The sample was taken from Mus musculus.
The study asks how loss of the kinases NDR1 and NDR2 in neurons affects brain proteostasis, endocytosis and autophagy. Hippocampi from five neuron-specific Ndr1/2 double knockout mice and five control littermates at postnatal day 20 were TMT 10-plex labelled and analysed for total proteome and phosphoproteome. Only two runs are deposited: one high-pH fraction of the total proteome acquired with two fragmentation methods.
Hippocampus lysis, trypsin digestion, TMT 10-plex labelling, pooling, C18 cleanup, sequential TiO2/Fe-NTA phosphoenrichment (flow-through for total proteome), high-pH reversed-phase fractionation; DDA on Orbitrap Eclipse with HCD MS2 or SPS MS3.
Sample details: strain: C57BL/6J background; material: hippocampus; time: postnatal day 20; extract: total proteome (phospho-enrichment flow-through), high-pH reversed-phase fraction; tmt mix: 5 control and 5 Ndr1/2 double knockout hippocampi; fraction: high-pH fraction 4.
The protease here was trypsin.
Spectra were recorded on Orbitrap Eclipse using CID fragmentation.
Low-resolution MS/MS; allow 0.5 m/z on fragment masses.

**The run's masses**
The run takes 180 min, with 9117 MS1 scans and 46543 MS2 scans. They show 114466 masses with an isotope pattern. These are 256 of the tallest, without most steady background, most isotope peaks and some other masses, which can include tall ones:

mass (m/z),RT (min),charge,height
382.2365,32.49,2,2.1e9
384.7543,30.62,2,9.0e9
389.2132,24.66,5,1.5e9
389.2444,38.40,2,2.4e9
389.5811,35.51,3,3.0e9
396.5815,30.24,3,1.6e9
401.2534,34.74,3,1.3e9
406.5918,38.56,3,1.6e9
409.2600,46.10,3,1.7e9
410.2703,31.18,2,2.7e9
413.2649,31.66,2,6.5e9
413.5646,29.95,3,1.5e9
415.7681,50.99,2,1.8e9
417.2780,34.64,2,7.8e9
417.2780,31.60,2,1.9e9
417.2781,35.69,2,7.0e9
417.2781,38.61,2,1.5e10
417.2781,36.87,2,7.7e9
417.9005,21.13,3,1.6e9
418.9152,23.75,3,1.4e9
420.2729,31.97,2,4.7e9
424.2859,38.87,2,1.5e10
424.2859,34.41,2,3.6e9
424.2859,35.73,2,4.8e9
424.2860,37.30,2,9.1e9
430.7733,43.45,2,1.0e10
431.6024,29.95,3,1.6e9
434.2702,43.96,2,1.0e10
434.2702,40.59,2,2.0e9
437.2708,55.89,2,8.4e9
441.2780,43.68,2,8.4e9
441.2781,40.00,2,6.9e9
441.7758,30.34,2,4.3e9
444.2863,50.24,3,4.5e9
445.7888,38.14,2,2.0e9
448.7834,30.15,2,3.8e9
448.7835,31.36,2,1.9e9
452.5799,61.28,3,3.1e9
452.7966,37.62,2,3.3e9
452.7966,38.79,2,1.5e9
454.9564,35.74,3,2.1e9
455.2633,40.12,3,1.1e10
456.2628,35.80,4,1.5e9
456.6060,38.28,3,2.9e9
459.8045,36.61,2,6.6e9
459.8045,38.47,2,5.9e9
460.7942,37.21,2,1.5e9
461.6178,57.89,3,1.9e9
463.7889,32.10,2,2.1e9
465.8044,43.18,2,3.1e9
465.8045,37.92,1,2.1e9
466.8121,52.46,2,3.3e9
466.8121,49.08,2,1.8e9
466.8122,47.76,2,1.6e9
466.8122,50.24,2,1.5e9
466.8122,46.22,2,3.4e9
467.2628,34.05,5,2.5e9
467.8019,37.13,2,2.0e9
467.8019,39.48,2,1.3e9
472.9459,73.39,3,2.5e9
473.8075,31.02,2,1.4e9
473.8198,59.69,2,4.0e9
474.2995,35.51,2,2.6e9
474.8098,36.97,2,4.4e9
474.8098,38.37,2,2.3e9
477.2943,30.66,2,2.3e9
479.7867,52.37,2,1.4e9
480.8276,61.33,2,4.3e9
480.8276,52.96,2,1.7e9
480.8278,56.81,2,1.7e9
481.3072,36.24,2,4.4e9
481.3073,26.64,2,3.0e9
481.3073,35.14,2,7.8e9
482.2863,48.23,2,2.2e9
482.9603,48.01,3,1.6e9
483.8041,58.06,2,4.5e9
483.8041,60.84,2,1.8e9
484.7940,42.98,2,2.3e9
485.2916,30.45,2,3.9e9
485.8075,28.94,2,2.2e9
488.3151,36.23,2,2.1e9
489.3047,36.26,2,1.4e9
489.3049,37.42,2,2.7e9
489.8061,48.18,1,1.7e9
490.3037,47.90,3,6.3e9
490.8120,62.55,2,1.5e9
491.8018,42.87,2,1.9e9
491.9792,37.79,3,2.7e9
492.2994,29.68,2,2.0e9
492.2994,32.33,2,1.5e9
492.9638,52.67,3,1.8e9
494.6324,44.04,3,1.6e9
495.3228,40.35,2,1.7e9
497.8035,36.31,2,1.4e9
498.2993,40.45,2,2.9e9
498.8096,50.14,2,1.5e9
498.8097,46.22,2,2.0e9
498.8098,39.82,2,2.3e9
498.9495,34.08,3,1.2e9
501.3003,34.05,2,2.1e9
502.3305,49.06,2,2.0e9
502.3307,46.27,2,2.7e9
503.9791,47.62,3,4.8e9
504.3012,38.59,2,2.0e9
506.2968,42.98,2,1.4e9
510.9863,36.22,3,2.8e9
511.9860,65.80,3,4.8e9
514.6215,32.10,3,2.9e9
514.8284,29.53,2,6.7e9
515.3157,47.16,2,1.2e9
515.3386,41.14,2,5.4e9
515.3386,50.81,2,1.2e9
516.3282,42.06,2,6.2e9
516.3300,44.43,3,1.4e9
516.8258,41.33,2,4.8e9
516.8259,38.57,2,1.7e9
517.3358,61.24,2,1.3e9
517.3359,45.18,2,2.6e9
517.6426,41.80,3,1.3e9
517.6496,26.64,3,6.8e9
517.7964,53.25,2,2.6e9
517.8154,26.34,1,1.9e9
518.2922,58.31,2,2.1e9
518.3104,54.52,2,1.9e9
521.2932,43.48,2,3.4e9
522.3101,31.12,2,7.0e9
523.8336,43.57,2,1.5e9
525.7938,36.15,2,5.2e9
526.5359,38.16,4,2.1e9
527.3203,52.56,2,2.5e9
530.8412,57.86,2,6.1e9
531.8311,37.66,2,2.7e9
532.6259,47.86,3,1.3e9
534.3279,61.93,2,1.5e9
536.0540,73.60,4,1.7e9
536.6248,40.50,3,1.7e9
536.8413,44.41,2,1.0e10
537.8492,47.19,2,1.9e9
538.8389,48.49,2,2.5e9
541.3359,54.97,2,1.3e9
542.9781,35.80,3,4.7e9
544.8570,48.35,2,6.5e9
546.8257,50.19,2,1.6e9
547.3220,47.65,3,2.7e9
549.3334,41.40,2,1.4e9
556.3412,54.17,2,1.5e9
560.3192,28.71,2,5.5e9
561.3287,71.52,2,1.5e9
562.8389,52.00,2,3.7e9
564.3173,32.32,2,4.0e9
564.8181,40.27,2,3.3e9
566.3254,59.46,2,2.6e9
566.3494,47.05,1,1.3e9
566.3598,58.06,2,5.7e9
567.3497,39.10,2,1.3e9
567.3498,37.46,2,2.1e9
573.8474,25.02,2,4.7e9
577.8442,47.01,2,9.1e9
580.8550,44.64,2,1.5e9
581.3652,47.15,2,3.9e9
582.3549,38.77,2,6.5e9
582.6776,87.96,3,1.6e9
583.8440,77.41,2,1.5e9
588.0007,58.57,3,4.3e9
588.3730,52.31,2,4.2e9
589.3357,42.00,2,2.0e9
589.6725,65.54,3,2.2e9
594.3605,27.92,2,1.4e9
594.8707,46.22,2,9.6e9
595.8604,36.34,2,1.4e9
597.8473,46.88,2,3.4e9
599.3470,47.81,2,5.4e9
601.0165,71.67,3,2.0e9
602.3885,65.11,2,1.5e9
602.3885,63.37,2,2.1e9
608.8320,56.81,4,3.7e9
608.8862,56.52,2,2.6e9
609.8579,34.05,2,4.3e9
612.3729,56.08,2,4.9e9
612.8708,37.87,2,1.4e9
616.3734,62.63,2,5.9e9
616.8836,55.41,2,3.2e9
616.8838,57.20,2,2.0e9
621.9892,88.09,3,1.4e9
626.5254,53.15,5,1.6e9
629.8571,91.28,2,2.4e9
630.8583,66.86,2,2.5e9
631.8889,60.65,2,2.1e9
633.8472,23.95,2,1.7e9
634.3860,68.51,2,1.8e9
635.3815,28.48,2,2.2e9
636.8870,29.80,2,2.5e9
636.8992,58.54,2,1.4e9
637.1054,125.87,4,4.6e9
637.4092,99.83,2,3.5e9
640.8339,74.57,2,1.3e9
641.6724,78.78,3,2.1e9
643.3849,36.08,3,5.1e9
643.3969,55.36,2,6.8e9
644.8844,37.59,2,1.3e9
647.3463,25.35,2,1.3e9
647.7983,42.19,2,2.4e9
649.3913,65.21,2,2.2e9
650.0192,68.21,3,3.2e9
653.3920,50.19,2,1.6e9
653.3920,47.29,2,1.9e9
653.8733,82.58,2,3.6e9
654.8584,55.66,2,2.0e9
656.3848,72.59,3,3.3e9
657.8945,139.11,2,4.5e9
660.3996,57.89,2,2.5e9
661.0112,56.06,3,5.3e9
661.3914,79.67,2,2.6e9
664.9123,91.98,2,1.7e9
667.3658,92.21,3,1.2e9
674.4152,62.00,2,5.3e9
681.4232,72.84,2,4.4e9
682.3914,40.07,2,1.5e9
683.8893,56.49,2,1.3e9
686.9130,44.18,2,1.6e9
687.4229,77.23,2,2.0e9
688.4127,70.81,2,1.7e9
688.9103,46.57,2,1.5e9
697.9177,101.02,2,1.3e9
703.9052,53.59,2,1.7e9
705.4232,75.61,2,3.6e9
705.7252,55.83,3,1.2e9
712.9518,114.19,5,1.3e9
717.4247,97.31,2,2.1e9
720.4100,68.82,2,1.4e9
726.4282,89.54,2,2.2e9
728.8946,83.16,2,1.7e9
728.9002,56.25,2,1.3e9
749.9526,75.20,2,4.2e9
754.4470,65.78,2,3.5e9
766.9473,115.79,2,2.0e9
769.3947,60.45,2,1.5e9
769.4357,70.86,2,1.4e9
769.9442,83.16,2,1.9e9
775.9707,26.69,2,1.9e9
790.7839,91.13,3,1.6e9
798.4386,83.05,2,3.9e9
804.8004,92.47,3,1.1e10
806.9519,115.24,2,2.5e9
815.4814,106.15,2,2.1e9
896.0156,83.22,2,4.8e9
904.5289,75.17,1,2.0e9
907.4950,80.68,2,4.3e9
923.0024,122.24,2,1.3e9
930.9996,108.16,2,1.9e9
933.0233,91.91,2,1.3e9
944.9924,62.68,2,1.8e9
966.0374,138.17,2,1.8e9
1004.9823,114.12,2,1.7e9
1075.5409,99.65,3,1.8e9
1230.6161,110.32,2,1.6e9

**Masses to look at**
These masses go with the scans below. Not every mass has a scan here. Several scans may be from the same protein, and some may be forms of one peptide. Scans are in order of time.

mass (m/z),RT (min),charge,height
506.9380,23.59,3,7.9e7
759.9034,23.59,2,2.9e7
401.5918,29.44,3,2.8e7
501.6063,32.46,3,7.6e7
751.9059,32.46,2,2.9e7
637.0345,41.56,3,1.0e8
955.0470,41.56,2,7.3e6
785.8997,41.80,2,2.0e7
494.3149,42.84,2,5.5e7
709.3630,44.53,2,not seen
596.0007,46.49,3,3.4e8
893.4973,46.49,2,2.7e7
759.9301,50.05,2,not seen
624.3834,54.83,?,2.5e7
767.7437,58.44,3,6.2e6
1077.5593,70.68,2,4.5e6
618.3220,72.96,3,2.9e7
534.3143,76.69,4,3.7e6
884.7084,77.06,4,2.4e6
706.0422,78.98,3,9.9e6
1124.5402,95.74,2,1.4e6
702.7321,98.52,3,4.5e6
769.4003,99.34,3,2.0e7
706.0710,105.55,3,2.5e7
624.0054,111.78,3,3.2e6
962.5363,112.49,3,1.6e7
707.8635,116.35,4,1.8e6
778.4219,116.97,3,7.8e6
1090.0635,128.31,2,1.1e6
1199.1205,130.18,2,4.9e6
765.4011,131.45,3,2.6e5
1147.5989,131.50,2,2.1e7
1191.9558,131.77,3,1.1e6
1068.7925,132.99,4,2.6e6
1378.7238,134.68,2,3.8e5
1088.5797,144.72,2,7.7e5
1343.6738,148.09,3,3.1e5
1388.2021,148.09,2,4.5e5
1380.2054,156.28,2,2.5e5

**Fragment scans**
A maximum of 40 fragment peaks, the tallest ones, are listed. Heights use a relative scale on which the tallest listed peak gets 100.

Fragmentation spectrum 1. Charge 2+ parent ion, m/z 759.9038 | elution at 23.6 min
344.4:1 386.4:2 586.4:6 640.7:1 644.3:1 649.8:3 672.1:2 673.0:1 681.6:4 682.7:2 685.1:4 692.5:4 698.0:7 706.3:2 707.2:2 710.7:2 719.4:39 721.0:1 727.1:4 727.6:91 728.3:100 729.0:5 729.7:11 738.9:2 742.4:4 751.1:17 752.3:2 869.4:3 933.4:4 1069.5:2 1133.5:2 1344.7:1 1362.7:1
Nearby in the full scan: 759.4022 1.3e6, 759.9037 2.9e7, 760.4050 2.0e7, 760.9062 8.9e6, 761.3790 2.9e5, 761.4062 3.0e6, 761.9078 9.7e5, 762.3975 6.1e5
Ion assignments:
  933.4 y9
  1133.5 y11 +AE
  386.4 b1 +(tmt)-R
  586.4 b3 +AE
  1344.7 b11
  751.1 precursor-H2O 2+
Proposed sequence: (tmt)-RAEM(ox)NGLAAQGR [very likely]

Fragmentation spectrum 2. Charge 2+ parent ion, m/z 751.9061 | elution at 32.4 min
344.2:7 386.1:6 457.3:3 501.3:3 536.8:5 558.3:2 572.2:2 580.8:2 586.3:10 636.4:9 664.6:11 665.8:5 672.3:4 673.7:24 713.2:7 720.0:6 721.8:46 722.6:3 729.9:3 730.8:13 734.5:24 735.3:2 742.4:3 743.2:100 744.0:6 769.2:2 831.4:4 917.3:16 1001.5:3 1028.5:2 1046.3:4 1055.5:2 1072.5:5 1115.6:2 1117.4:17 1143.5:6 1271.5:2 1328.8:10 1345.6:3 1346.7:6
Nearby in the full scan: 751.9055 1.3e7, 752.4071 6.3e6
Compared with scan 1, this peptide measures about 16.00 Da lighter. The peaks in common include that scan's b1 and b3. Shifted by that mass: that scan's b11 to 1328.8, y9 to 917.3, y11 to 1117.4.
Ion assignments:
  672.3 y7
  917.3 y9 +MN
  1046.3 y10 +E
  1117.4 y11 +A
  386.1 b1 +(tmt)-R
  457.3 b2 +A
  586.3 b3 +E
  831.4 b5 +MN
  1001.5 b7 +GL
  1072.5 b8 +A
  1143.5 b9 +A
  1271.5 b10 +Q
  636.4 b10 2+
  1328.8 b11 +G
  664.6 b11 2+
  769.2 y8-NH3
  1028.5 y10-H2O
  1055.5 b8-NH3
  558.3 a3
  1115.6 a9
  743.2 precursor-H2O 2+
Proposed sequence: (tmt)-RAEMNGLAAQGR [near certain]

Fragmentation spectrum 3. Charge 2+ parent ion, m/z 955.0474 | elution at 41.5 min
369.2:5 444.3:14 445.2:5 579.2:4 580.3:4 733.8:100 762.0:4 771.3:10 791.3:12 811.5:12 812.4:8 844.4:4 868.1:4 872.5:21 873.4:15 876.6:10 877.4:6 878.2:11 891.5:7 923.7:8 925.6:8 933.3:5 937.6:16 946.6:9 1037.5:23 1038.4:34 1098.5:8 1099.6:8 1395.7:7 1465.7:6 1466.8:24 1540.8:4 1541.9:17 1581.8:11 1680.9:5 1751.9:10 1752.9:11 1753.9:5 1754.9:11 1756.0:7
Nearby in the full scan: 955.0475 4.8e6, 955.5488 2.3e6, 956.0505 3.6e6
Ion assignments:
  369.2 y3 +PPR
  811.5 y7
  1037.5 y9 +PE
  1465.7 y11 +AK(tmt)
  733.8 y11 2+
  791.3 y12 2+ +D
  444.3 b2 +(tmt)-VD
  872.5 b4 +AK(tmt)
  1098.5 b6 +PE
  1540.8 b10
  868.1 b12 2+ +PP
  1395.7 b9-NH3
  844.4 a4
  445.2 b2 isotope
  812.4 y7 isotope
  873.4 b4 isotope
Proposed sequence: (tmt)-VDAK(tmt)PEVQSQPPR [near certain]

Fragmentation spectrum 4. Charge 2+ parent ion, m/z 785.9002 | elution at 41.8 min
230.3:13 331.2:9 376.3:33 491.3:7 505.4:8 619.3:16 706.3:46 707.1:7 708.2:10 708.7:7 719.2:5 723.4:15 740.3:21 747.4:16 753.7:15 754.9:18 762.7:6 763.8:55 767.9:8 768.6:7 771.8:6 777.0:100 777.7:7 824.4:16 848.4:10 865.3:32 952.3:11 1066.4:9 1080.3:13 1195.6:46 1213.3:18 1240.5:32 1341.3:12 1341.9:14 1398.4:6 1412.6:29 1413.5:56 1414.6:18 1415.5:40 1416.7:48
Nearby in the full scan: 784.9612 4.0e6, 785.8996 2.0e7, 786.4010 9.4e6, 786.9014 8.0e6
Ion assignments:
  376.3 y1 +K(tmt)
  505.4 y2 +E
  723.4 y3 +W(diox)
  824.4 y4 +T
  952.3 y5 +Q
  1080.3 y6 +Q
  1240.5 y7 +C(cam)
  331.2 b1 +(tmt)-T
  491.3 b2 +C(cam)
  619.3 b3 +Q
  747.4 b4 +Q
  848.4 b5 +T
  1066.4 b6 +W(diox)
  1195.6 b7 +E
  706.3 y3-NH3
  719.2 a4
  777.0 precursor-H2O 2+
  777.7 precursor-NH3 2+
Proposed sequence: (tmt)-TC(cam)QQTW(diox)EK(tmt) [very likely]

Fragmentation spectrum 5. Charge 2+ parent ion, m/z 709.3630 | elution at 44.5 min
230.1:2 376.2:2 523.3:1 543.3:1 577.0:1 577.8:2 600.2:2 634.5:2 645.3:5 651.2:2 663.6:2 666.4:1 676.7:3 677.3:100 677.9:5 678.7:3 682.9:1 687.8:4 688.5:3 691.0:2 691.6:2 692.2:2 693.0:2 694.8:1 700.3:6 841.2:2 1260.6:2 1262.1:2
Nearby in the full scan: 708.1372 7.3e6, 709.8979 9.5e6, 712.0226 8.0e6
Ion assignments:
  376.2 y1 +K(tmt)
  523.3 y2 +F
  700.3 precursor-H2O 2+
Proposed sequence: (tmt)-AM(ox)ESC(cam)AFK(tmt) [very likely]

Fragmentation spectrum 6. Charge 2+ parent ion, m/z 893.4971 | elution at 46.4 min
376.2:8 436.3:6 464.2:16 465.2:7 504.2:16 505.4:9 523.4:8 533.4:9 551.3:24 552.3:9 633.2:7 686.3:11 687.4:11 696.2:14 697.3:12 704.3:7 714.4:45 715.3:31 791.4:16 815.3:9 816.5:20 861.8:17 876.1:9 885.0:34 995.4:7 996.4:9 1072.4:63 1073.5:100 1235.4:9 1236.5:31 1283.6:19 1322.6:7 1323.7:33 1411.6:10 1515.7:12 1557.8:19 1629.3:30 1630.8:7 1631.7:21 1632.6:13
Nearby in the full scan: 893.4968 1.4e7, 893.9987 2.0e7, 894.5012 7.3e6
Ion assignments:
  376.2 y1 +K(tmt)
  504.2 y2 +Q
  633.2 y3 +E
  704.3 y4 +A
  791.4 y5 +S
  1072.4 y8 +PAL
  1235.4 y9 +Y
  1322.6 y10 +S
  464.2 b2 +(tmt)-PH
  551.3 b3 +S
  714.4 b4 +Y
  995.4 b7 +PAL
  687.4 y4-NH3
  533.4 b3-H2O
  696.2 b4-H2O
  436.3 a2
  523.4 a3
  686.3 a4
  465.2 b2 isotope
  552.3 b3 isotope
Proposed sequence: (tmt)-PHSYPALSAEQK(tmt) [near certain]

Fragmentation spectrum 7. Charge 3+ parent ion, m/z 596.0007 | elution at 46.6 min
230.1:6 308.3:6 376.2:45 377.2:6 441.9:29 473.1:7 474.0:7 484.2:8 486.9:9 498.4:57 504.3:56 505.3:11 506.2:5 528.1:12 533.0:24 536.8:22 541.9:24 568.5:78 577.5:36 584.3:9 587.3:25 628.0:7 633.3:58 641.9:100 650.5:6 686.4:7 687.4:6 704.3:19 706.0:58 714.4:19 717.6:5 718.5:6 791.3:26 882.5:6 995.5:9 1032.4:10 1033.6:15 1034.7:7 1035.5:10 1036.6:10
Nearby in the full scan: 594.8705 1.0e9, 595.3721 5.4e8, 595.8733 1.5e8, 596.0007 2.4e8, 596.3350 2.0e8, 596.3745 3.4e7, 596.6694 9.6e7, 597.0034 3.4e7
Same neutral mass as scan 6, in a different charge state and at about the same time. Recurring here: scan 6's b4, b7, y1, y2, y3, y4 and y5.
Ion assignments:
  376.2 y1 +K(tmt)
  504.3 y2 +Q
  633.3 y3 +E
  704.3 y4 +A
  791.3 y5 +S
  536.8 y8 2+ +PAL
  714.4 b4
  882.5 b6 +PA
  441.9 b6 2+
  995.5 b7 +L
  498.4 b7 2+
  541.9 b8 2+ +S
  577.5 b9 2+ +A
  641.9 b10 2+ +E
  706.0 b11 2+ +Q
  533.0 b8-H2O 2+
  568.5 b9-H2O 2+
  377.2 y1 isotope
  505.3 y2 isotope
Proposed sequence: (tmt)-PHSYPALSAEQK(tmt) [near certain]

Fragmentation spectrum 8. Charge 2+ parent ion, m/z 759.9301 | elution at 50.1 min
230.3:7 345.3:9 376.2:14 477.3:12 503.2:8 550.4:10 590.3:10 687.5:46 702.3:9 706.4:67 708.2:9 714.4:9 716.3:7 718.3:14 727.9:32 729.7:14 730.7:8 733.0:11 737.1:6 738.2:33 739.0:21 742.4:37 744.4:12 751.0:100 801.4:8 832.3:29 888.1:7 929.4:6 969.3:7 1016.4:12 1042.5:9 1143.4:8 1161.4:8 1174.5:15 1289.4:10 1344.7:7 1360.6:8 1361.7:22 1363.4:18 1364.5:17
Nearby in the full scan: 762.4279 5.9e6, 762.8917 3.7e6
Ion assignments:
  376.2 y1 +K(tmt)
  477.3 y2 +T
  687.5 y4 +PL
  801.4 y5 +N
  1016.4 y7 +SQ
  1174.5 y9 +SA
  345.3 b1 +(tmt)-D
  503.2 b3 +SA
  718.3 b5 +SQ
  832.3 b6 +N
  1042.5 b8 +PL
  1143.4 b9 +T
  590.3 y3 or b4
  751.0 precursor-H2O 2+
Proposed sequence: (tmt)-DSASQNPLTK(tmt) [near certain]

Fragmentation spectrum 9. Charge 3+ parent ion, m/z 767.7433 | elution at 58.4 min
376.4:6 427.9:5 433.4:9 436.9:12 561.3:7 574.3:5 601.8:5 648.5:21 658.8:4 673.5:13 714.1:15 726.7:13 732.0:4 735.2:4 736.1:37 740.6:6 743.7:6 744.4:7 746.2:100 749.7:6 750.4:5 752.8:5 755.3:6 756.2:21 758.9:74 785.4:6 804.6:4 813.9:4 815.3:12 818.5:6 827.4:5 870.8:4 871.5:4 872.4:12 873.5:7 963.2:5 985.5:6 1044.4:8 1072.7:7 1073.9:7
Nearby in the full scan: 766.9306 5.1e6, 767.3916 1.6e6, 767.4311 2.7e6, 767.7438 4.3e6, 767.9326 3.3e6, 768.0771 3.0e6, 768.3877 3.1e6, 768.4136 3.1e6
Ion assignments:
  433.4 y2 +GK(tmt)
  561.3 y3 +Q
  648.5 y4 +S
  785.4 y5 +H
  1044.4 y8 +GDS
  601.8 y10 2+ +SA
  658.8 y11 2+ +N
  574.3 b4
  673.5 b5 +V
  744.4 b6 +A
  815.3 b7 +A
  985.5 b9 +GL
  758.9 b15 2+
  827.4 b16 2+ +H
  436.9 y6 2+ or b8 2+
  872.4 y6 or b8
Proposed sequence: (tmt)-SSGLVAAGLNSAGDSHSQGK(tmt) [near certain]

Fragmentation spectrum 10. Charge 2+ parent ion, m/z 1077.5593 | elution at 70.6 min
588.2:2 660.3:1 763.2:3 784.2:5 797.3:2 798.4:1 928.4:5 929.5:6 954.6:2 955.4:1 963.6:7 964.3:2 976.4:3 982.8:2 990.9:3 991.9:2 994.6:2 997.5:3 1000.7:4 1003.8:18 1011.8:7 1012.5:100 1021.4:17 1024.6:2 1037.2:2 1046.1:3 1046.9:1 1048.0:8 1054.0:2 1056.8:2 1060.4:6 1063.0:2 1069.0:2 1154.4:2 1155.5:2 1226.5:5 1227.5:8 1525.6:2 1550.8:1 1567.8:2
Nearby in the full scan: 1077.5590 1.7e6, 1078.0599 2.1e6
Ion assignments:
  588.2 y5
  928.4 y8 +SPR
  1000.7 b8
  1226.5 b10 +PE
  1012.5 b17 2+
  1003.8 b17-NH3 2+
Proposed sequence: (tmt)-SGQASPSRPESPRPPFDL [very likely]

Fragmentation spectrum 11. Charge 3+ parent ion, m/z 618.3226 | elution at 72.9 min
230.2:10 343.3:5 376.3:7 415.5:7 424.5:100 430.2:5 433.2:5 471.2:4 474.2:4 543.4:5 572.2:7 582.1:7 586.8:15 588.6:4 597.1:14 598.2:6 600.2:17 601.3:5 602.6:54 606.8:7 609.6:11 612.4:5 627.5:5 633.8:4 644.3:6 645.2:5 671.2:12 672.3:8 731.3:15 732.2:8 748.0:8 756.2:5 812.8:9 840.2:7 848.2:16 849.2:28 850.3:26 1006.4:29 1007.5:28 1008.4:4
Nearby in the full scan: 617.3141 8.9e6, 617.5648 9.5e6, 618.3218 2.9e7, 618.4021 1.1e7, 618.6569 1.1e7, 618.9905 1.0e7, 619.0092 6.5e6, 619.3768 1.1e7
Ion assignments:
  424.5 y7 2+
  627.5 y11 2+
  343.3 b1 +(tmt)-I
  471.2 b2 +Q
  600.2 b3 +E
  671.2 b4 +A
  1006.4 b7 +YGD
  597.1 b9 2+ +VS
  644.3 y5-NH3
  731.3 y6-NH3
  572.2 a3
  612.4 precursor-H2O 3+
  601.3 b3 isotope
  732.2 y6-NH3 isotope
Proposed sequence: (tmt)-IQEAYGDVSGLC(cam)RR [near certain]

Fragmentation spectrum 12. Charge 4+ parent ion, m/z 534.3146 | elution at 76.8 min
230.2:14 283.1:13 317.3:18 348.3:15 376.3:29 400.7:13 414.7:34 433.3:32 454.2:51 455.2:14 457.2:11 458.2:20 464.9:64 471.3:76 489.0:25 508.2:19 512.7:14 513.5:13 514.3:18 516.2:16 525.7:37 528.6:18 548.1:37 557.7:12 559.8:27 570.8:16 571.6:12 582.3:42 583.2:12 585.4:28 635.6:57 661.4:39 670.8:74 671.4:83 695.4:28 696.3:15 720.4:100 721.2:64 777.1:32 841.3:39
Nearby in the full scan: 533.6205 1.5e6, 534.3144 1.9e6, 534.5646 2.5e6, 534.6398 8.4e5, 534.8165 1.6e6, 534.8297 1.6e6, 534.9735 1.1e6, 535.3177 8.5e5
Ion assignments:
  317.3 y3 +AAR
  454.2 y4 +H
  582.3 y5 +Q
  695.4 y6 +L
  348.3 y6 2+
  433.3 y8 2+ +AV
  559.8 y13 3+
  458.2 b2 +(tmt)-LD
  464.9 b4 2+ +IK(tmt)
  570.8 b6 2+ +PD
  635.6 b7 2+ +E
  670.8 b8 2+ +A
  720.4 b9 2+ +V
  777.1 b10 2+ +L
  841.3 b11 2+ +Q
  455.2 y4 isotope
  583.2 y5 isotope
  696.3 y6 isotope
Proposed sequence: (tmt)-LDIK(tmt)PDEAVLQHAAR [near certain]

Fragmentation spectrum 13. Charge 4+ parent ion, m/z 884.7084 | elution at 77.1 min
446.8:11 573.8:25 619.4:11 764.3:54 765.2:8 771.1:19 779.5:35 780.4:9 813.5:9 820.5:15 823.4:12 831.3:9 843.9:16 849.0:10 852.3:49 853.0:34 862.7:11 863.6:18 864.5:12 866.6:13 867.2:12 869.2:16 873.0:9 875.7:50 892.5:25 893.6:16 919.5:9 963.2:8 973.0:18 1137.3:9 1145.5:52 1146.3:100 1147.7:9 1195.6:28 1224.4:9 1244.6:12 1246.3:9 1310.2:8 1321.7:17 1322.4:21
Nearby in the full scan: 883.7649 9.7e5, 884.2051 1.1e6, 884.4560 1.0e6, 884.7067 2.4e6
Ion assignments:
  619.4 y4
  764.3 y18 3+
  1321.7 y22 2+
  892.5 b6
  446.8 b6 2+
  1244.6 b10
  1310.2 b22 2+
  573.8 b9 2+ or y8 2+
  779.5 b5 or y5
  919.5 y23 3+ or b23 3+
  1145.5 y8 or y18 2+
  893.6 b6 isotope
Proposed sequence: (tmt)-HLEGLLPVGVPTTDTQRTEDTQHC(cam)GEGK(tmt) at M+2 [very likely]

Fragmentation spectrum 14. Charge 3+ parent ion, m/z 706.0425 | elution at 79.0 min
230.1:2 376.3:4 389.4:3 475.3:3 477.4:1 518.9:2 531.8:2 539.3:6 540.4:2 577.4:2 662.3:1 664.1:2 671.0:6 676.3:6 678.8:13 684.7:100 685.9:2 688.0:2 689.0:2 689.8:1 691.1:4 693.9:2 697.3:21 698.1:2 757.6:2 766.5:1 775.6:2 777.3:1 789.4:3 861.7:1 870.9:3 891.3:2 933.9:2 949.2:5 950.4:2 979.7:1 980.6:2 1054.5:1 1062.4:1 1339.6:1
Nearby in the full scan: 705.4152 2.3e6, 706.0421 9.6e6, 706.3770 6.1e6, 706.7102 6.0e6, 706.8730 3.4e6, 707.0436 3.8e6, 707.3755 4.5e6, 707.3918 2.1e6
Ion assignments:
  376.3 y1 +K(tmt)
  539.3 y2 +Y
  389.4 y4 2+ +TH
  949.2 y6 +GD
  577.4 b3 +(tmt)-M(ox)TV
  1054.5 b7
  1339.6 b10 +LGD
  789.4 b12 2+ +TH
  540.4 y2 isotope
  950.4 y6 isotope
Proposed sequence: (tmt)-M(ox)TVVQSYLGDTHYK(tmt) [near certain]

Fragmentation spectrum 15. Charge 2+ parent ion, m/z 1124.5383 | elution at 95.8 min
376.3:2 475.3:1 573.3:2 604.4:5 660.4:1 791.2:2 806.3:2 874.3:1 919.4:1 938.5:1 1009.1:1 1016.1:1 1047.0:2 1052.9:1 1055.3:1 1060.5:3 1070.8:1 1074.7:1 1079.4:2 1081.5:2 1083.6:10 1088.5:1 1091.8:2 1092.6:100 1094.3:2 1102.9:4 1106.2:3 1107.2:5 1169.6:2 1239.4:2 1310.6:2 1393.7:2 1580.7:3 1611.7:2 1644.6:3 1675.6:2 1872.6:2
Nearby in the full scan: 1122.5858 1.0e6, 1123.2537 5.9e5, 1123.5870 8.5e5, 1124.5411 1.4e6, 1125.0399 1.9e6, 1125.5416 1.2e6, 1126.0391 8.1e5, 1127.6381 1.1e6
Ion assignments:
  376.3 y1 +K(tmt)
  475.3 y2 +V
  604.4 y3 +E
  806.3 y5 +SD
  919.4 y6 +L
  1079.4 y7 +C(cam)
  1239.4 y8 +C(cam)
  1310.6 y9 +A
  1675.6 y12 +SMM(ox)
  573.3 b3 +(tmt)-TLE
  1644.6 b12
  1872.6 b14 +EV
Proposed sequence: (tmt)-TLESMM(ox)AC(cam)C(cam)LSDEVK(tmt) [likely] or (tmt)-TLESM(ox)MAC(cam)C(cam)LSDEVK(tmt) [long shot]

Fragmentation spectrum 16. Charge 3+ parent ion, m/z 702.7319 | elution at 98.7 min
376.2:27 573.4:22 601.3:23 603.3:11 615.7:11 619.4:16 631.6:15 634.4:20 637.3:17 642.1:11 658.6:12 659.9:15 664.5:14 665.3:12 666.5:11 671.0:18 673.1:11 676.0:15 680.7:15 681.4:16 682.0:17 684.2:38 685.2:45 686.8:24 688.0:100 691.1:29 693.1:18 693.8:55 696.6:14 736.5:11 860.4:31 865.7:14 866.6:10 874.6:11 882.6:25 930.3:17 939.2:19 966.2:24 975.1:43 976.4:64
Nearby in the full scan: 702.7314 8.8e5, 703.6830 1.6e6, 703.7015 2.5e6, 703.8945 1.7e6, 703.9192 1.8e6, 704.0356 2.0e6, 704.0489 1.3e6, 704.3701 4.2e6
Ion assignments:
  376.2 y1 +K(tmt)
  634.4 y3 +EE
  860.4 y5 +PE
  637.3 y9 2+
  688.0 y10 2+ +T
  882.6 y13 2+ +FEL
  619.4 b3 +(tmt)-LFE
  573.4 b8 2+
  601.3 b3-H2O
Proposed sequence: (tmt)-LFELTGVRTPEEEK(tmt) [near certain]

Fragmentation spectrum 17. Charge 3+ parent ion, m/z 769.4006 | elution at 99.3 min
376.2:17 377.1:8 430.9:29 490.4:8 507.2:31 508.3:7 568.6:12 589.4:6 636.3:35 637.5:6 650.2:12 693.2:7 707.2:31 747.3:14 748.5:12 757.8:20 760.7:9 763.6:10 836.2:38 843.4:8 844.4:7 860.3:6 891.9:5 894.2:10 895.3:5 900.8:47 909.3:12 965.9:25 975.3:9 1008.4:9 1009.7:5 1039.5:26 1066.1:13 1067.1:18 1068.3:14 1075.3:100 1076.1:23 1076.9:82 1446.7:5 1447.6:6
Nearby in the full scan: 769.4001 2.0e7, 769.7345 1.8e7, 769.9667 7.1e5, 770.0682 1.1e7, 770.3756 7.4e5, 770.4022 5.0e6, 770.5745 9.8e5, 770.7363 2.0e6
Ion assignments:
  376.2 y1 +K(tmt)
  507.2 y2 +M
  636.3 y3 +E
  1008.4 y6 +NEE
  650.2 y8 2+ +QY
  1446.7 y9 +F
  909.3 y12 2+ +VRD
  490.4 b2 +(tmt)-FI
  589.4 b3 +V
  860.3 b5 +RD
  430.9 b5 2+
  568.6 b7 2+ +FQ
  707.2 b9 2+ +YN
  836.2 b11 2+ +EE
  900.8 b12 2+ +E
  747.3 y4-H2O
  843.4 b5-NH3
  965.9 b13 2+ or y13 2+
  763.6 precursor-H2O 3+
  508.3 y2 isotope
  637.5 y3 isotope
Proposed sequence: (tmt)-FIVRDFQYNEEEMK(tmt) [near certain]

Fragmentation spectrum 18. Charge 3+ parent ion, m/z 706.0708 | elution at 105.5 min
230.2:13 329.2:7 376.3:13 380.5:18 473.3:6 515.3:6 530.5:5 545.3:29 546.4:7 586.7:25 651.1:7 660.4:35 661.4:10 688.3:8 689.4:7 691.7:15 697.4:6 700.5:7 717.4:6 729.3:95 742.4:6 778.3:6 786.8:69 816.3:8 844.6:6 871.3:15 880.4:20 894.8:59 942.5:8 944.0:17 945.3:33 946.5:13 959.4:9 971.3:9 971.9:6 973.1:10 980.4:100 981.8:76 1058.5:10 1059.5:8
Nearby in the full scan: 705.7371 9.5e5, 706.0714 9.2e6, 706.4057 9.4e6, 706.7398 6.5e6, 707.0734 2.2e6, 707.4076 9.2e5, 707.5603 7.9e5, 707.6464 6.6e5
Ion assignments:
  376.3 y1 +K(tmt)
  380.5 y4 2+ +NLR
  959.4 y6 +AE
  586.7 y8 2+ +LV
  651.1 y9 2+ +E
  700.5 y10 2+ +V
  729.3 y11 2+ +G
  786.8 y12 2+ +D
  894.8 y14 2+ +TD
  329.2 b1 +(tmt)-V
  545.3 b3 +TD
  660.4 b4 +D
  717.4 b5 +G
  816.3 b6 +V
  945.3 b7 +E
  473.3 b7 2+
  515.3 y2-NH3
  742.4 y4-NH3
  942.5 y6-NH3
  1058.5 b8 or y7
  546.4 b3 isotope
  661.4 b4 isotope
Proposed sequence: (tmt)-VTDDGVELVAENLRK(tmt) [near certain]

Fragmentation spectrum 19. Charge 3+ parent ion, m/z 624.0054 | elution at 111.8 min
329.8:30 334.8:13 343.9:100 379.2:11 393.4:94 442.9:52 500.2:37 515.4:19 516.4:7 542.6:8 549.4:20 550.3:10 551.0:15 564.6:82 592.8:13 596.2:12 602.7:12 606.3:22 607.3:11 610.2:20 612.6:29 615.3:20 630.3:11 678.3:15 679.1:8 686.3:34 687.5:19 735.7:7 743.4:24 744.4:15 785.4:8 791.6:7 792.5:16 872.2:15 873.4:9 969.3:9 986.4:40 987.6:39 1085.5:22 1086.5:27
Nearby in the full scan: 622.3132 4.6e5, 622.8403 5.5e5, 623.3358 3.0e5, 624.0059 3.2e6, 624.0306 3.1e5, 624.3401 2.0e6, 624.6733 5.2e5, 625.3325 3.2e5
Ion assignments:
  515.4 y4
  630.3 y5 +D
  743.4 y6 +I
  986.4 y8 +NE
  1085.5 y9 +V
  592.8 y10 2+ +V
  549.4 b3 +(tmt)-MTS
  686.3 b4 +H
  343.9 b4 2+
  785.4 b5 +V
  393.4 b5 2+
  442.9 b6 2+ +V
  500.2 b7 2+ +N
  564.6 b8 2+ +E
  678.3 b10 2+ +ID
  735.7 b11 2+ +N
  791.6 b12 2+ +I
  516.4 y4 isotope
  550.3 b3 isotope
  687.5 b4 isotope
Proposed sequence: (tmt)-MTSHVVNEIDNILR [near certain]

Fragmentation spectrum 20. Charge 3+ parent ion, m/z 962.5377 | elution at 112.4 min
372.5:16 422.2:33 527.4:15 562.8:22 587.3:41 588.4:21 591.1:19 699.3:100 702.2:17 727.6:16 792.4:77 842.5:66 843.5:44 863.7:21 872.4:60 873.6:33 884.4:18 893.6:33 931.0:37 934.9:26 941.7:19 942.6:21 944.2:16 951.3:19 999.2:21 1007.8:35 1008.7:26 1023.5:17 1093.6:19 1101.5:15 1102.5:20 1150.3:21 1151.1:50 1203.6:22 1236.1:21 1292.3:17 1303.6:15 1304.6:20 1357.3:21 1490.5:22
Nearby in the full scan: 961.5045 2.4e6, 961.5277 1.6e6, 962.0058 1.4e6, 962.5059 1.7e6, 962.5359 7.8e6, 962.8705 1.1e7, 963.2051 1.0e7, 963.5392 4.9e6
Ion assignments:
  702.2 y6
  872.4 y8 +GL
  1101.5 y10 +TQ
  1303.6 y12 +TT
  372.5 b3 2+ +(tmt)-K(tmt)GV
  422.2 b4 2+ +V
  562.8 b7 2+ +PLA
  591.1 b8 2+ +G
  699.3 b10 2+ +TD
  727.6 b11 2+ +G
  792.4 b12 2+ +E
  1007.8 b16 2+
  587.3 y5 or b1
  842.5 b4 or b13 2+
  884.4 b14-NH3 2+ or b14-H2O 2+
  934.9 b15-H2O 2+ or b15-NH3 2+
  1150.3 b19 2+ or y23 2+
Proposed sequence: (tmt)-K(tmt)GVVPLAGTDGETTTQGLDGLLER [near certain]

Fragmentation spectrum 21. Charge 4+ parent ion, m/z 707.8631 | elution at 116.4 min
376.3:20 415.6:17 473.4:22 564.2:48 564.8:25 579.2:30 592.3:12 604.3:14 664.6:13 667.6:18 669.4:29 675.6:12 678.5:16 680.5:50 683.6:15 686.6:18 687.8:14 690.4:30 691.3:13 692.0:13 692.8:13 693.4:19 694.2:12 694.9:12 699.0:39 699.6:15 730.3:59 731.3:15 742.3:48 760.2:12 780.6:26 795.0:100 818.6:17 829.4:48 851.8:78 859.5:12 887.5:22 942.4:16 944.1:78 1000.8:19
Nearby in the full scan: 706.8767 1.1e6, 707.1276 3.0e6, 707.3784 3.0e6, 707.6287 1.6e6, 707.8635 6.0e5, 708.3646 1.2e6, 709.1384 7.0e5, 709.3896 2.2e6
Ion assignments:
  694.9 y11 2+
  795.0 y13 2+ +EA
  851.8 y14 2+ +I
  944.1 y16 2+ +NA
  1000.8 y17 2+ +L
  667.6 y17 3+
  829.4 b5
  942.4 b6 +L
  742.3 b17 3+
  730.3 b4 or y12 2+
Proposed sequence: (tmt)-NEEQVLNAIEAYTEHRPEITSR [very likely]

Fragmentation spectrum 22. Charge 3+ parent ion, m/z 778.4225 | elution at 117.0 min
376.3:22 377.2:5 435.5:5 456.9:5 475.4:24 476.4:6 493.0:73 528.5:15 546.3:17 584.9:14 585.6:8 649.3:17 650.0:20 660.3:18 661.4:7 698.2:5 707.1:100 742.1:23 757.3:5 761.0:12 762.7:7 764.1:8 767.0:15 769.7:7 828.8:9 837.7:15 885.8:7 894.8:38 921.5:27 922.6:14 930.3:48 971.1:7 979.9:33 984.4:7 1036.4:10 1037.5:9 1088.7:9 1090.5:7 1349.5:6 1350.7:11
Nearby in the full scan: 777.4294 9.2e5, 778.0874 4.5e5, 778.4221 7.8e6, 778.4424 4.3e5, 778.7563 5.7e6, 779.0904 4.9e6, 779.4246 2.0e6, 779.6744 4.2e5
Ion assignments:
  376.3 y1 +K(tmt)
  475.4 y2 +V
  546.3 y3 +A
  660.3 y4 +N
  921.5 y6 +C(cam)T
  1036.4 y7 +D
  1349.5 y10 +AIE
  435.5 b5 2+
  984.4 b6 +D
  493.0 b6 2+
  584.9 b8 2+ +AI
  649.3 b9 2+ +E
  707.1 b10 2+ +D
  837.7 b12 2+ +C(cam)T
  894.8 b13 2+ +N
  930.3 b14 2+ +A
  979.9 b15 2+ +V
  528.5 b7 2+ or y3-H2O
  828.8 b12-H2O 2+ or b12-NH3 2+
  377.2 y1 isotope
  476.4 y2 isotope
  661.4 y4 isotope
  922.6 y6 isotope
Proposed sequence: (tmt)-LRQLEDAIEDC(cam)TNAVK(tmt) [near certain]

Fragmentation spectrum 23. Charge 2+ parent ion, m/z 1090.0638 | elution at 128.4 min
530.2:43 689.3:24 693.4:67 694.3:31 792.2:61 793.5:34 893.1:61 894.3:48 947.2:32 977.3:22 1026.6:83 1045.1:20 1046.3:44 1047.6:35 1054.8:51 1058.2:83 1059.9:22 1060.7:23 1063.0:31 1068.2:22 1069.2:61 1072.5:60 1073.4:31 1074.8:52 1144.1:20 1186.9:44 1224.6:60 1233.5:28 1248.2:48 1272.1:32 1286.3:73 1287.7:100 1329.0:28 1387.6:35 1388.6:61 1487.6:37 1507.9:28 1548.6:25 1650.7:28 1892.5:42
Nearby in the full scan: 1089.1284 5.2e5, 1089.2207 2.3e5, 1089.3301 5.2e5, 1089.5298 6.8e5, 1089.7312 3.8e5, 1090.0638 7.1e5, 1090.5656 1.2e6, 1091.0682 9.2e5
Ion assignments:
  947.2 y8
  1060.7 y9 +I
  1286.3 y11 +PE
  1387.6 y12 +T
  530.2 b2 +(tmt)-NW
  693.4 b3 +Y
  792.2 b4 +V
  893.1 b5 +T
  694.3 b3 isotope
Proposed sequence: (tmt)-NWYVTPEITITDNDLR [very likely]

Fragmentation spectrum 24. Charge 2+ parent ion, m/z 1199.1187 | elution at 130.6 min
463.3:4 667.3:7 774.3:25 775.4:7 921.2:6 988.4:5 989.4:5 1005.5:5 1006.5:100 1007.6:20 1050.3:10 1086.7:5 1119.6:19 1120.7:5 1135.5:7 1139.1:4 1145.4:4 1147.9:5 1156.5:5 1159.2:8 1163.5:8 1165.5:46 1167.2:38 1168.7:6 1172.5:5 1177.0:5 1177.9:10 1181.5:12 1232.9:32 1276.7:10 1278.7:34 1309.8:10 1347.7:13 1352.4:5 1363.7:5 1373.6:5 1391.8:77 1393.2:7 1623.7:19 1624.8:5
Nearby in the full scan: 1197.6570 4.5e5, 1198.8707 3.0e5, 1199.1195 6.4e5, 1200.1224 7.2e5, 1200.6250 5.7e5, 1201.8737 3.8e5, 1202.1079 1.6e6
Ion assignments:
  463.3 y2 +SK(tmt)
  667.3 y4 +GF
  1006.5 y7 +PNQ
  1119.6 y8 +L
  1232.9 y9 +L
  1347.7 y10 +D
  1623.7 y12 +FE
  774.3 b5
  1050.3 b7 +FE
  1165.5 b8 +D
  1278.7 b9 +L
  1391.8 b10 +L
  988.4 y7-H2O
  989.4 y7-NH3
  1373.6 b10-H2O
  1363.7 a10
  775.4 b5 isotope
  1007.6 y7 isotope
  1120.7 y8 isotope
  1624.8 y12 isotope
Proposed sequence: (tmt)-VSENDFEDLLPNQGFSK(tmt) [near certain]

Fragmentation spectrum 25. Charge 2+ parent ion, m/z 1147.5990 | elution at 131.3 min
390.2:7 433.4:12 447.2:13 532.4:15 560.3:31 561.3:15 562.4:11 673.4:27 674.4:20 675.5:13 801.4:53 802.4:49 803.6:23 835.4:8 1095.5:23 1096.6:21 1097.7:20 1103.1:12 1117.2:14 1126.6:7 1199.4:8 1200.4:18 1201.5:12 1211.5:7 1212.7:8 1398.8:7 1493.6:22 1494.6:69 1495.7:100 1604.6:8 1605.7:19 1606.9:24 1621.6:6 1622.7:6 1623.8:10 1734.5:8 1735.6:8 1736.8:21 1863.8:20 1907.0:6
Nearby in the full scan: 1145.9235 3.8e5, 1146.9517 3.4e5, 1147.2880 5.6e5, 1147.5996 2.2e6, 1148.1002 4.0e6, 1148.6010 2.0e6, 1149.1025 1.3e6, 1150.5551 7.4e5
Ion assignments:
  433.4 y2 +GK(tmt)
  562.4 y3 +E
  675.5 y4 +L
  835.4 y5 +C(cam)
  1095.5 y7 +FL
  1493.6 y11
  390.2 b1 +(tmt)-C(cam)
  447.2 b2 +G
  560.3 b3 +I
  673.4 b4 +I
  801.4 b5 +Q
  532.4 a3
  561.3 b3 isotope
Proposed sequence: (tmt)-C(cam)GIIQPGEDFLC(cam)LEGK(tmt) [near certain]

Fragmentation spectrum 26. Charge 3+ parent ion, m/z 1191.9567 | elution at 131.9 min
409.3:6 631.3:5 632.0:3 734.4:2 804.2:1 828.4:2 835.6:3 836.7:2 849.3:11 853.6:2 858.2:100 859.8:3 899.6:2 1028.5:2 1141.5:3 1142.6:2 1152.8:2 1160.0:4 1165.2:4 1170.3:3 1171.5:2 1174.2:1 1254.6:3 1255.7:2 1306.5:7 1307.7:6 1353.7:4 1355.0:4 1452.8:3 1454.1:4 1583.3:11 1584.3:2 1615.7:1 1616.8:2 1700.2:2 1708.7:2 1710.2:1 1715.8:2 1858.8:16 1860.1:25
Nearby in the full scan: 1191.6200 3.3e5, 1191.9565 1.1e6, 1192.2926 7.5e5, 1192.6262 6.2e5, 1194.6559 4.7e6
Ion assignments:
  409.3 y3 +YAR
  734.4 y6 +PID
  631.3 y11 2+
  858.2 y16 2+
  1160.0 y22 2+
  828.4 b6
  1028.5 b8 +AE
  1141.5 b9 +L
  1254.6 b10 +L
  1353.7 b11 +V
  1452.8 b12 +V
  1858.8 b16
  1583.3 b29 2+
  1715.8 a15
  1142.6 b9 isotope
  1255.7 b10 isotope
Proposed sequence: (tmt)-AGQTLQAELLVVYGADPGSPDVNGRTPIDYAR at M+1 [very likely]

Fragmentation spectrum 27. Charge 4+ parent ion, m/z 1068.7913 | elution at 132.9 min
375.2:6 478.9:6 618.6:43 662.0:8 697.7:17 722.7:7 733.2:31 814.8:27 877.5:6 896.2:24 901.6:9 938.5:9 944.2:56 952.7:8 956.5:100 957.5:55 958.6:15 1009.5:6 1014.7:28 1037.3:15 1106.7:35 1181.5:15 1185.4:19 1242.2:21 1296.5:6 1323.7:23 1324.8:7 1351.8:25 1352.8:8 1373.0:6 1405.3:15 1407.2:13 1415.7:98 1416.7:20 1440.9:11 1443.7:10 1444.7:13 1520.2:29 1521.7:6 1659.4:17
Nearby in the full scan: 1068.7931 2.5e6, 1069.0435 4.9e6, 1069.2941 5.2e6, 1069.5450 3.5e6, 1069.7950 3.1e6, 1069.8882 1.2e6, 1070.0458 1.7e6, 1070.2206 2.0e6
Ion assignments:
  956.5 y8
  478.9 y8 2+
  1443.7 y12
  722.7 y12 2+
  1185.4 y20 2+
  618.6 b8 2+
  662.0 b9 2+ +S
  697.7 b10 2+ +A
  733.2 b11 2+ +A
  814.8 b12 2+ +Y
  896.2 b13 2+ +Y
  952.7 b14 2+ +L
  1009.5 b15 2+ +N
  1181.5 b18 2+ +DLD
  877.5 b20 3+ +RI
  901.6 b21 3+ +A
  944.2 b22 3+ +Q
  1106.7 b26 3+
  957.5 y8 isotope
Proposed sequence: (tmt)-SREYQLNDSAAYYLNDLDRIAQPNYIPTQQDVLR [very likely]

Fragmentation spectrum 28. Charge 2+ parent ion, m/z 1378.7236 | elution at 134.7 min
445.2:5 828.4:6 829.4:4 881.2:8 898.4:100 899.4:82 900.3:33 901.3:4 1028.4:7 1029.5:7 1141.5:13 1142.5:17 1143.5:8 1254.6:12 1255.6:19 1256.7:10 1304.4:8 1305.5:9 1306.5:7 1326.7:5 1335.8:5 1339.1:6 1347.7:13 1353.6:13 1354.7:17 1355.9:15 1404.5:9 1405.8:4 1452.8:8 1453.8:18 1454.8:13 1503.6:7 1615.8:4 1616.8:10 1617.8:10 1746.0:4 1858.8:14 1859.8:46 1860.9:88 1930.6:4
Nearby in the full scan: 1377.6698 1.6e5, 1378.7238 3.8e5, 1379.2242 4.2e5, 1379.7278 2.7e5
Ion assignments:
  445.2 y4
  898.4 y9
  1304.4 y13
  828.4 b6
  1028.4 b8 +AE
  1254.6 b10 +LL
  1353.6 b11 +V
  1452.8 b12 +V
  1858.8 b16
  1335.8 b11-H2O
  1141.5 b9 or y12
Proposed sequence: (tmt)-AGQTLQAELLVVYGADPGSPDVNGR [very likely]

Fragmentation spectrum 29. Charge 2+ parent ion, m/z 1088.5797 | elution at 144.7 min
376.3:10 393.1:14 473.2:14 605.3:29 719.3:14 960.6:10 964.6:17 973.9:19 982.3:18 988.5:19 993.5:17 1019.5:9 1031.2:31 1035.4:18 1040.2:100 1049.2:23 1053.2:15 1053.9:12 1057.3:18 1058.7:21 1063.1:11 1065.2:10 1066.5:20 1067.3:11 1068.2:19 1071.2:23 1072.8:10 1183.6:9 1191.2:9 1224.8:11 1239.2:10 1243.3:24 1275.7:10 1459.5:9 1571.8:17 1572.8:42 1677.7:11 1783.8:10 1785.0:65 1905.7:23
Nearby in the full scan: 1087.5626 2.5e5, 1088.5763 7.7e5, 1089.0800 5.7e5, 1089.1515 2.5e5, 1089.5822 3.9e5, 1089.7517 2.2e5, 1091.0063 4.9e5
Ion assignments:
  1183.6 y10
  1571.8 y13 +LFQ
  1783.8 y15 +PD
  393.1 b1 +(tmt)-Y
  605.3 b3 +PD
  993.5 b6 +LFQ
  1066.5 y9-H2O
  1067.3 y9-H2O isotope
Proposed sequence: (tmt)-YPDLFQVNLEVEVEPR [toss-up]

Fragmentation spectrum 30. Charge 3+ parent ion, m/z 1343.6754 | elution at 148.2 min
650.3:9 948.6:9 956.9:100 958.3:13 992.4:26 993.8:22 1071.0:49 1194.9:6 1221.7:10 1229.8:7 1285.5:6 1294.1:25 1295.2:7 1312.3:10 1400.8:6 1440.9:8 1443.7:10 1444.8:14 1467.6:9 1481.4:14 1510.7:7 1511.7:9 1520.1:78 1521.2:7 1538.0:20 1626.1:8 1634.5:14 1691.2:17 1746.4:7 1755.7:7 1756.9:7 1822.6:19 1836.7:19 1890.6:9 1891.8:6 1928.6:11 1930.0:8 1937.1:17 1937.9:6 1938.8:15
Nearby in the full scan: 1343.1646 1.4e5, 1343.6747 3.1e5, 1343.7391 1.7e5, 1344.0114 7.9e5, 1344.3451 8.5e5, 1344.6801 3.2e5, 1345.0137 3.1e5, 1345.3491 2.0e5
Ion assignments:
  1443.7 y12
  956.9 y16 2+
  1071.0 y18 2+ +LD
  650.3 b3 +(tmt)-EYQ
  992.4 b6 +LND
  1221.7 b9 +SAA
  1229.8 b19 2+
  1294.1 b20 2+ +Q
  1691.2 b27-H2O 2+
Proposed sequence: (tmt)-EYQLNDSAAYYLNDLDRIAQPNYIPTQQDVLR [very likely]

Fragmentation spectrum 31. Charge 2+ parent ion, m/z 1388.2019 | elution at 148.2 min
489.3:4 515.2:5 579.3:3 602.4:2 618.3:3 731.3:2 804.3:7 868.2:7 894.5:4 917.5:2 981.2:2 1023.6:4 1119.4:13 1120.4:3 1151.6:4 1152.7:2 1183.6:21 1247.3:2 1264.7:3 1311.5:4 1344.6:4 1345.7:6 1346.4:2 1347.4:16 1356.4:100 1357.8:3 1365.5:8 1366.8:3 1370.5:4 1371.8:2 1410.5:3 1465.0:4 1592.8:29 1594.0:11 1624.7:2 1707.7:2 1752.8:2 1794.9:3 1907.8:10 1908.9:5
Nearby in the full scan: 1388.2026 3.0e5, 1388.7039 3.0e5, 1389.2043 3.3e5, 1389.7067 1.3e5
Ion assignments:
  489.3 y2 +LK(tmt)
  618.3 y3 +E
  894.5 y5 +YL
  1023.6 y6 +E
  1151.6 y7 +Q
  1264.7 y8 +L
  1592.8 y12
  1794.9 y14 +SD
  1907.8 y15 +L
  579.3 b3 +(tmt)-SM(ox)D
  868.2 b6 +SSD
  1183.6 b9 +LSD
  1311.5 b11 +GA
  1410.5 b12 +V
  1624.7 b14 +TL
  1752.8 b15 +Q
  1152.7 y7 isotope
  1594.0 y12 isotope
  1908.9 y15 isotope
Proposed sequence: (tmt)-SM(ox)DSSDLSDGAVTLQEYLELK(tmt) [near certain]

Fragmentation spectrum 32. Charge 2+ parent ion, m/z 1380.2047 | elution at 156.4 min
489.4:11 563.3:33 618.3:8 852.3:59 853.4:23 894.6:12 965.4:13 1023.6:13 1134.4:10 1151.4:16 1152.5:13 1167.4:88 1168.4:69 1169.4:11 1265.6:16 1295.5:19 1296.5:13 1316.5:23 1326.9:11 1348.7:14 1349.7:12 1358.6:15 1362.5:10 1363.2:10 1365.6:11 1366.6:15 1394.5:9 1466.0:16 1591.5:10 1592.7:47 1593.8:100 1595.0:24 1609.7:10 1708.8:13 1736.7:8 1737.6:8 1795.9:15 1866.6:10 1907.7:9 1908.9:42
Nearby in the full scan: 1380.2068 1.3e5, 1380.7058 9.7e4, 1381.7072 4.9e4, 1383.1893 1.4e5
Relative to scan 31, the neutral mass is about 15.99 Da lighter. The peaks in common include that scan's y2, y3, y5, y6, y7 and y12. Moved by the same mass: that scan's b3 to 563.3, b6 to 852.3, b9 to 1167.4, b11 to 1295.5, b12 to 1394.5.
Ion assignments:
  489.4 y2 +LK(tmt)
  618.3 y3 +E
  894.6 y5 +YL
  1023.6 y6 +E
  1151.4 y7 +Q
  1365.6 y9 +TL
  1592.7 y12 +GAV
  563.3 b3 +(tmt)-SMD
  852.3 b6 +SSD
  965.4 b7 +L
  1167.4 b9 +SD
  1295.5 b11 +GA
  1394.5 b12 +V
  1736.7 b15 +TLQ
  1348.7 y9-NH3
  1366.6 a12
  1708.8 a15
  853.4 b6 isotope
  1152.5 y7 isotope
  1168.4 b9 isotope
  1296.5 b11 isotope
  1349.7 y9-NH3 isotope
  1737.6 b15 isotope
Proposed sequence: (tmt)-SMDSSDLSDGAVTLQEYLELK(tmt) [near certain]

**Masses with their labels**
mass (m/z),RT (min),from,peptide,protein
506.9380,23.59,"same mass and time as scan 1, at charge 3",(tmt)-RAEM(ox)NGLAAQGR,Aldoc
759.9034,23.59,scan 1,(tmt)-RAEM(ox)NGLAAQGR,Aldoc
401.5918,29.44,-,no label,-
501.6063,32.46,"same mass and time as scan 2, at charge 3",(tmt)-RAEMNGLAAQGR,Aldoc
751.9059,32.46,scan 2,(tmt)-RAEMNGLAAQGR,Aldoc
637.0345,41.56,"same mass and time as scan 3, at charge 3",(tmt)-VDAK(tmt)PEVQSQPPR,G3bp2
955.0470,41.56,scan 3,(tmt)-VDAK(tmt)PEVQSQPPR,G3bp2
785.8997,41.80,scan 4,(tmt)-TC(cam)QQTW(diox)EK(tmt),Atp6v1c1
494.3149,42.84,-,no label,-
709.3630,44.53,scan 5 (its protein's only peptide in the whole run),(tmt)-AM(ox)ESC(cam)AFK(tmt),Timm22 (rests on one peptide)
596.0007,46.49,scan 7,(tmt)-PHSYPALSAEQK(tmt),Aldoc
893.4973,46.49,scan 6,(tmt)-PHSYPALSAEQK(tmt),Aldoc
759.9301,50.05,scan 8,(tmt)-DSASQNPLTK(tmt),Itgam
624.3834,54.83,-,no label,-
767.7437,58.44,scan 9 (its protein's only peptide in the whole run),(tmt)-SSGLVAAGLNSAGDSHSQGK(tmt),Ddn (rests on one peptide)
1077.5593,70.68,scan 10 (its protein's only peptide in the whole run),(tmt)-SGQASPSRPESPRPPFDL,Dnm1 (or a close relative) (rests on one peptide)
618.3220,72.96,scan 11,(tmt)-IQEAYGDVSGLC(cam)RR,Atp2b3
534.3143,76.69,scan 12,(tmt)-LDIK(tmt)PDEAVLQHAAR,Ajm1
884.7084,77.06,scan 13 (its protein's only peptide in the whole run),(tmt)-HLEGLLPVGVPTTDTQRTEDTQHC(cam)GEGK(tmt) at M+2,Slc38a3 (rests on one peptide)
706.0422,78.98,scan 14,(tmt)-M(ox)TVVQSYLGDTHYK(tmt),Atp2b3
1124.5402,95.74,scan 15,(tmt)-TLESMM(ox)AC(cam)C(cam)LSDEVK(tmt) (site uncertain),Gna11
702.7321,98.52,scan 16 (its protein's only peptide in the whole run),(tmt)-LFELTGVRTPEEEK(tmt),Lman2l (rests on one peptide)
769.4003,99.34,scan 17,(tmt)-FIVRDFQYNEEEMK(tmt),Atp6v1c1
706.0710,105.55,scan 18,(tmt)-VTDDGVELVAENLRK(tmt),Fbxl16
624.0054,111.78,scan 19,(tmt)-MTSHVVNEIDNILR,Kcnab1
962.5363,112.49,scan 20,(tmt)-K(tmt)GVVPLAGTDGETTTQGLDGLLER,Aldoc
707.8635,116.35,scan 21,(tmt)-NEEQVLNAIEAYTEHRPEITSR,Zer1
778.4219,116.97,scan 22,(tmt)-LRQLEDAIEDC(cam)TNAVK(tmt),Dnajc7
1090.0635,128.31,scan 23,(tmt)-NWYVTPEITITDNDLR,Ajm1
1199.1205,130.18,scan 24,(tmt)-VSENDFEDLLPNQGFSK(tmt),Gak
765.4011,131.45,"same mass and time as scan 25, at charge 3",(tmt)-C(cam)GIIQPGEDFLC(cam)LEGK(tmt),Atp2b3
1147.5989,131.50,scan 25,(tmt)-C(cam)GIIQPGEDFLC(cam)LEGK(tmt),Atp2b3
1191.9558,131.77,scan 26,(tmt)-AGQTLQAELLVVYGADPGSPDVNGRTPIDYAR at M+1,Git1
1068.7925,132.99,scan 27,(tmt)-SREYQLNDSAAYYLNDLDRIAQPNYIPTQQDVLR,Gnai1
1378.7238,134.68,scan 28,(tmt)-AGQTLQAELLVVYGADPGSPDVNGR,Git1
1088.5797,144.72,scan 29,(tmt)-YPDLFQVNLEVEVEPR (uncertain),"Gak, if the peptide is right"
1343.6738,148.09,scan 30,(tmt)-EYQLNDSAAYYLNDLDRIAQPNYIPTQQDVLR,Gnai1
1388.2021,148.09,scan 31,(tmt)-SM(ox)DSSDLSDGAVTLQEYLELK(tmt),Git1
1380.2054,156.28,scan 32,(tmt)-SMDSSDLSDGAVTLQEYLELK(tmt),Git1

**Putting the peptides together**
- Scans 1, 2, 6, 7 and 20: 3 peptides of Fructose-bisphosphate aldolase C (Aldoc, P05063). These scans cover residues 2-13, 111-134 and 331-342 of its 363 residues.
- Scans 4 and 17: 2 peptides of V-type proton ATPase subunit C 1 (Atp6v1c1, Q9Z1G3). These scans cover residues 14-21 and 246-259 of its 382 residues.
- Scans 11, 14 and 25: 3 peptides of Calcium-transporting ATPase (Atp2b3, Q0VF55). These scans cover residues 49-62, 483-496 and 719-734 of its 1220 residues.
- Scans 12 and 23: 2 peptides of Apical junction component 1 homolog (Ajm1, A2AJA9). These scans cover residues 188-202 and 526-541 of its 974 residues.
- Scans 26, 28, 31 and 32: 3 peptides of ARF GTPase-activating protein GIT1 (Git1, Q68FF6). These scans cover residues 177-208 and 419-439 of its 770 residues.
- Scans 27 and 30: 2 peptides of Guanine nucleotide-binding protein G(i) subunit alpha-1 (Gnai1, B2RSH2). These scans cover residues 143-176 of its 354 residues.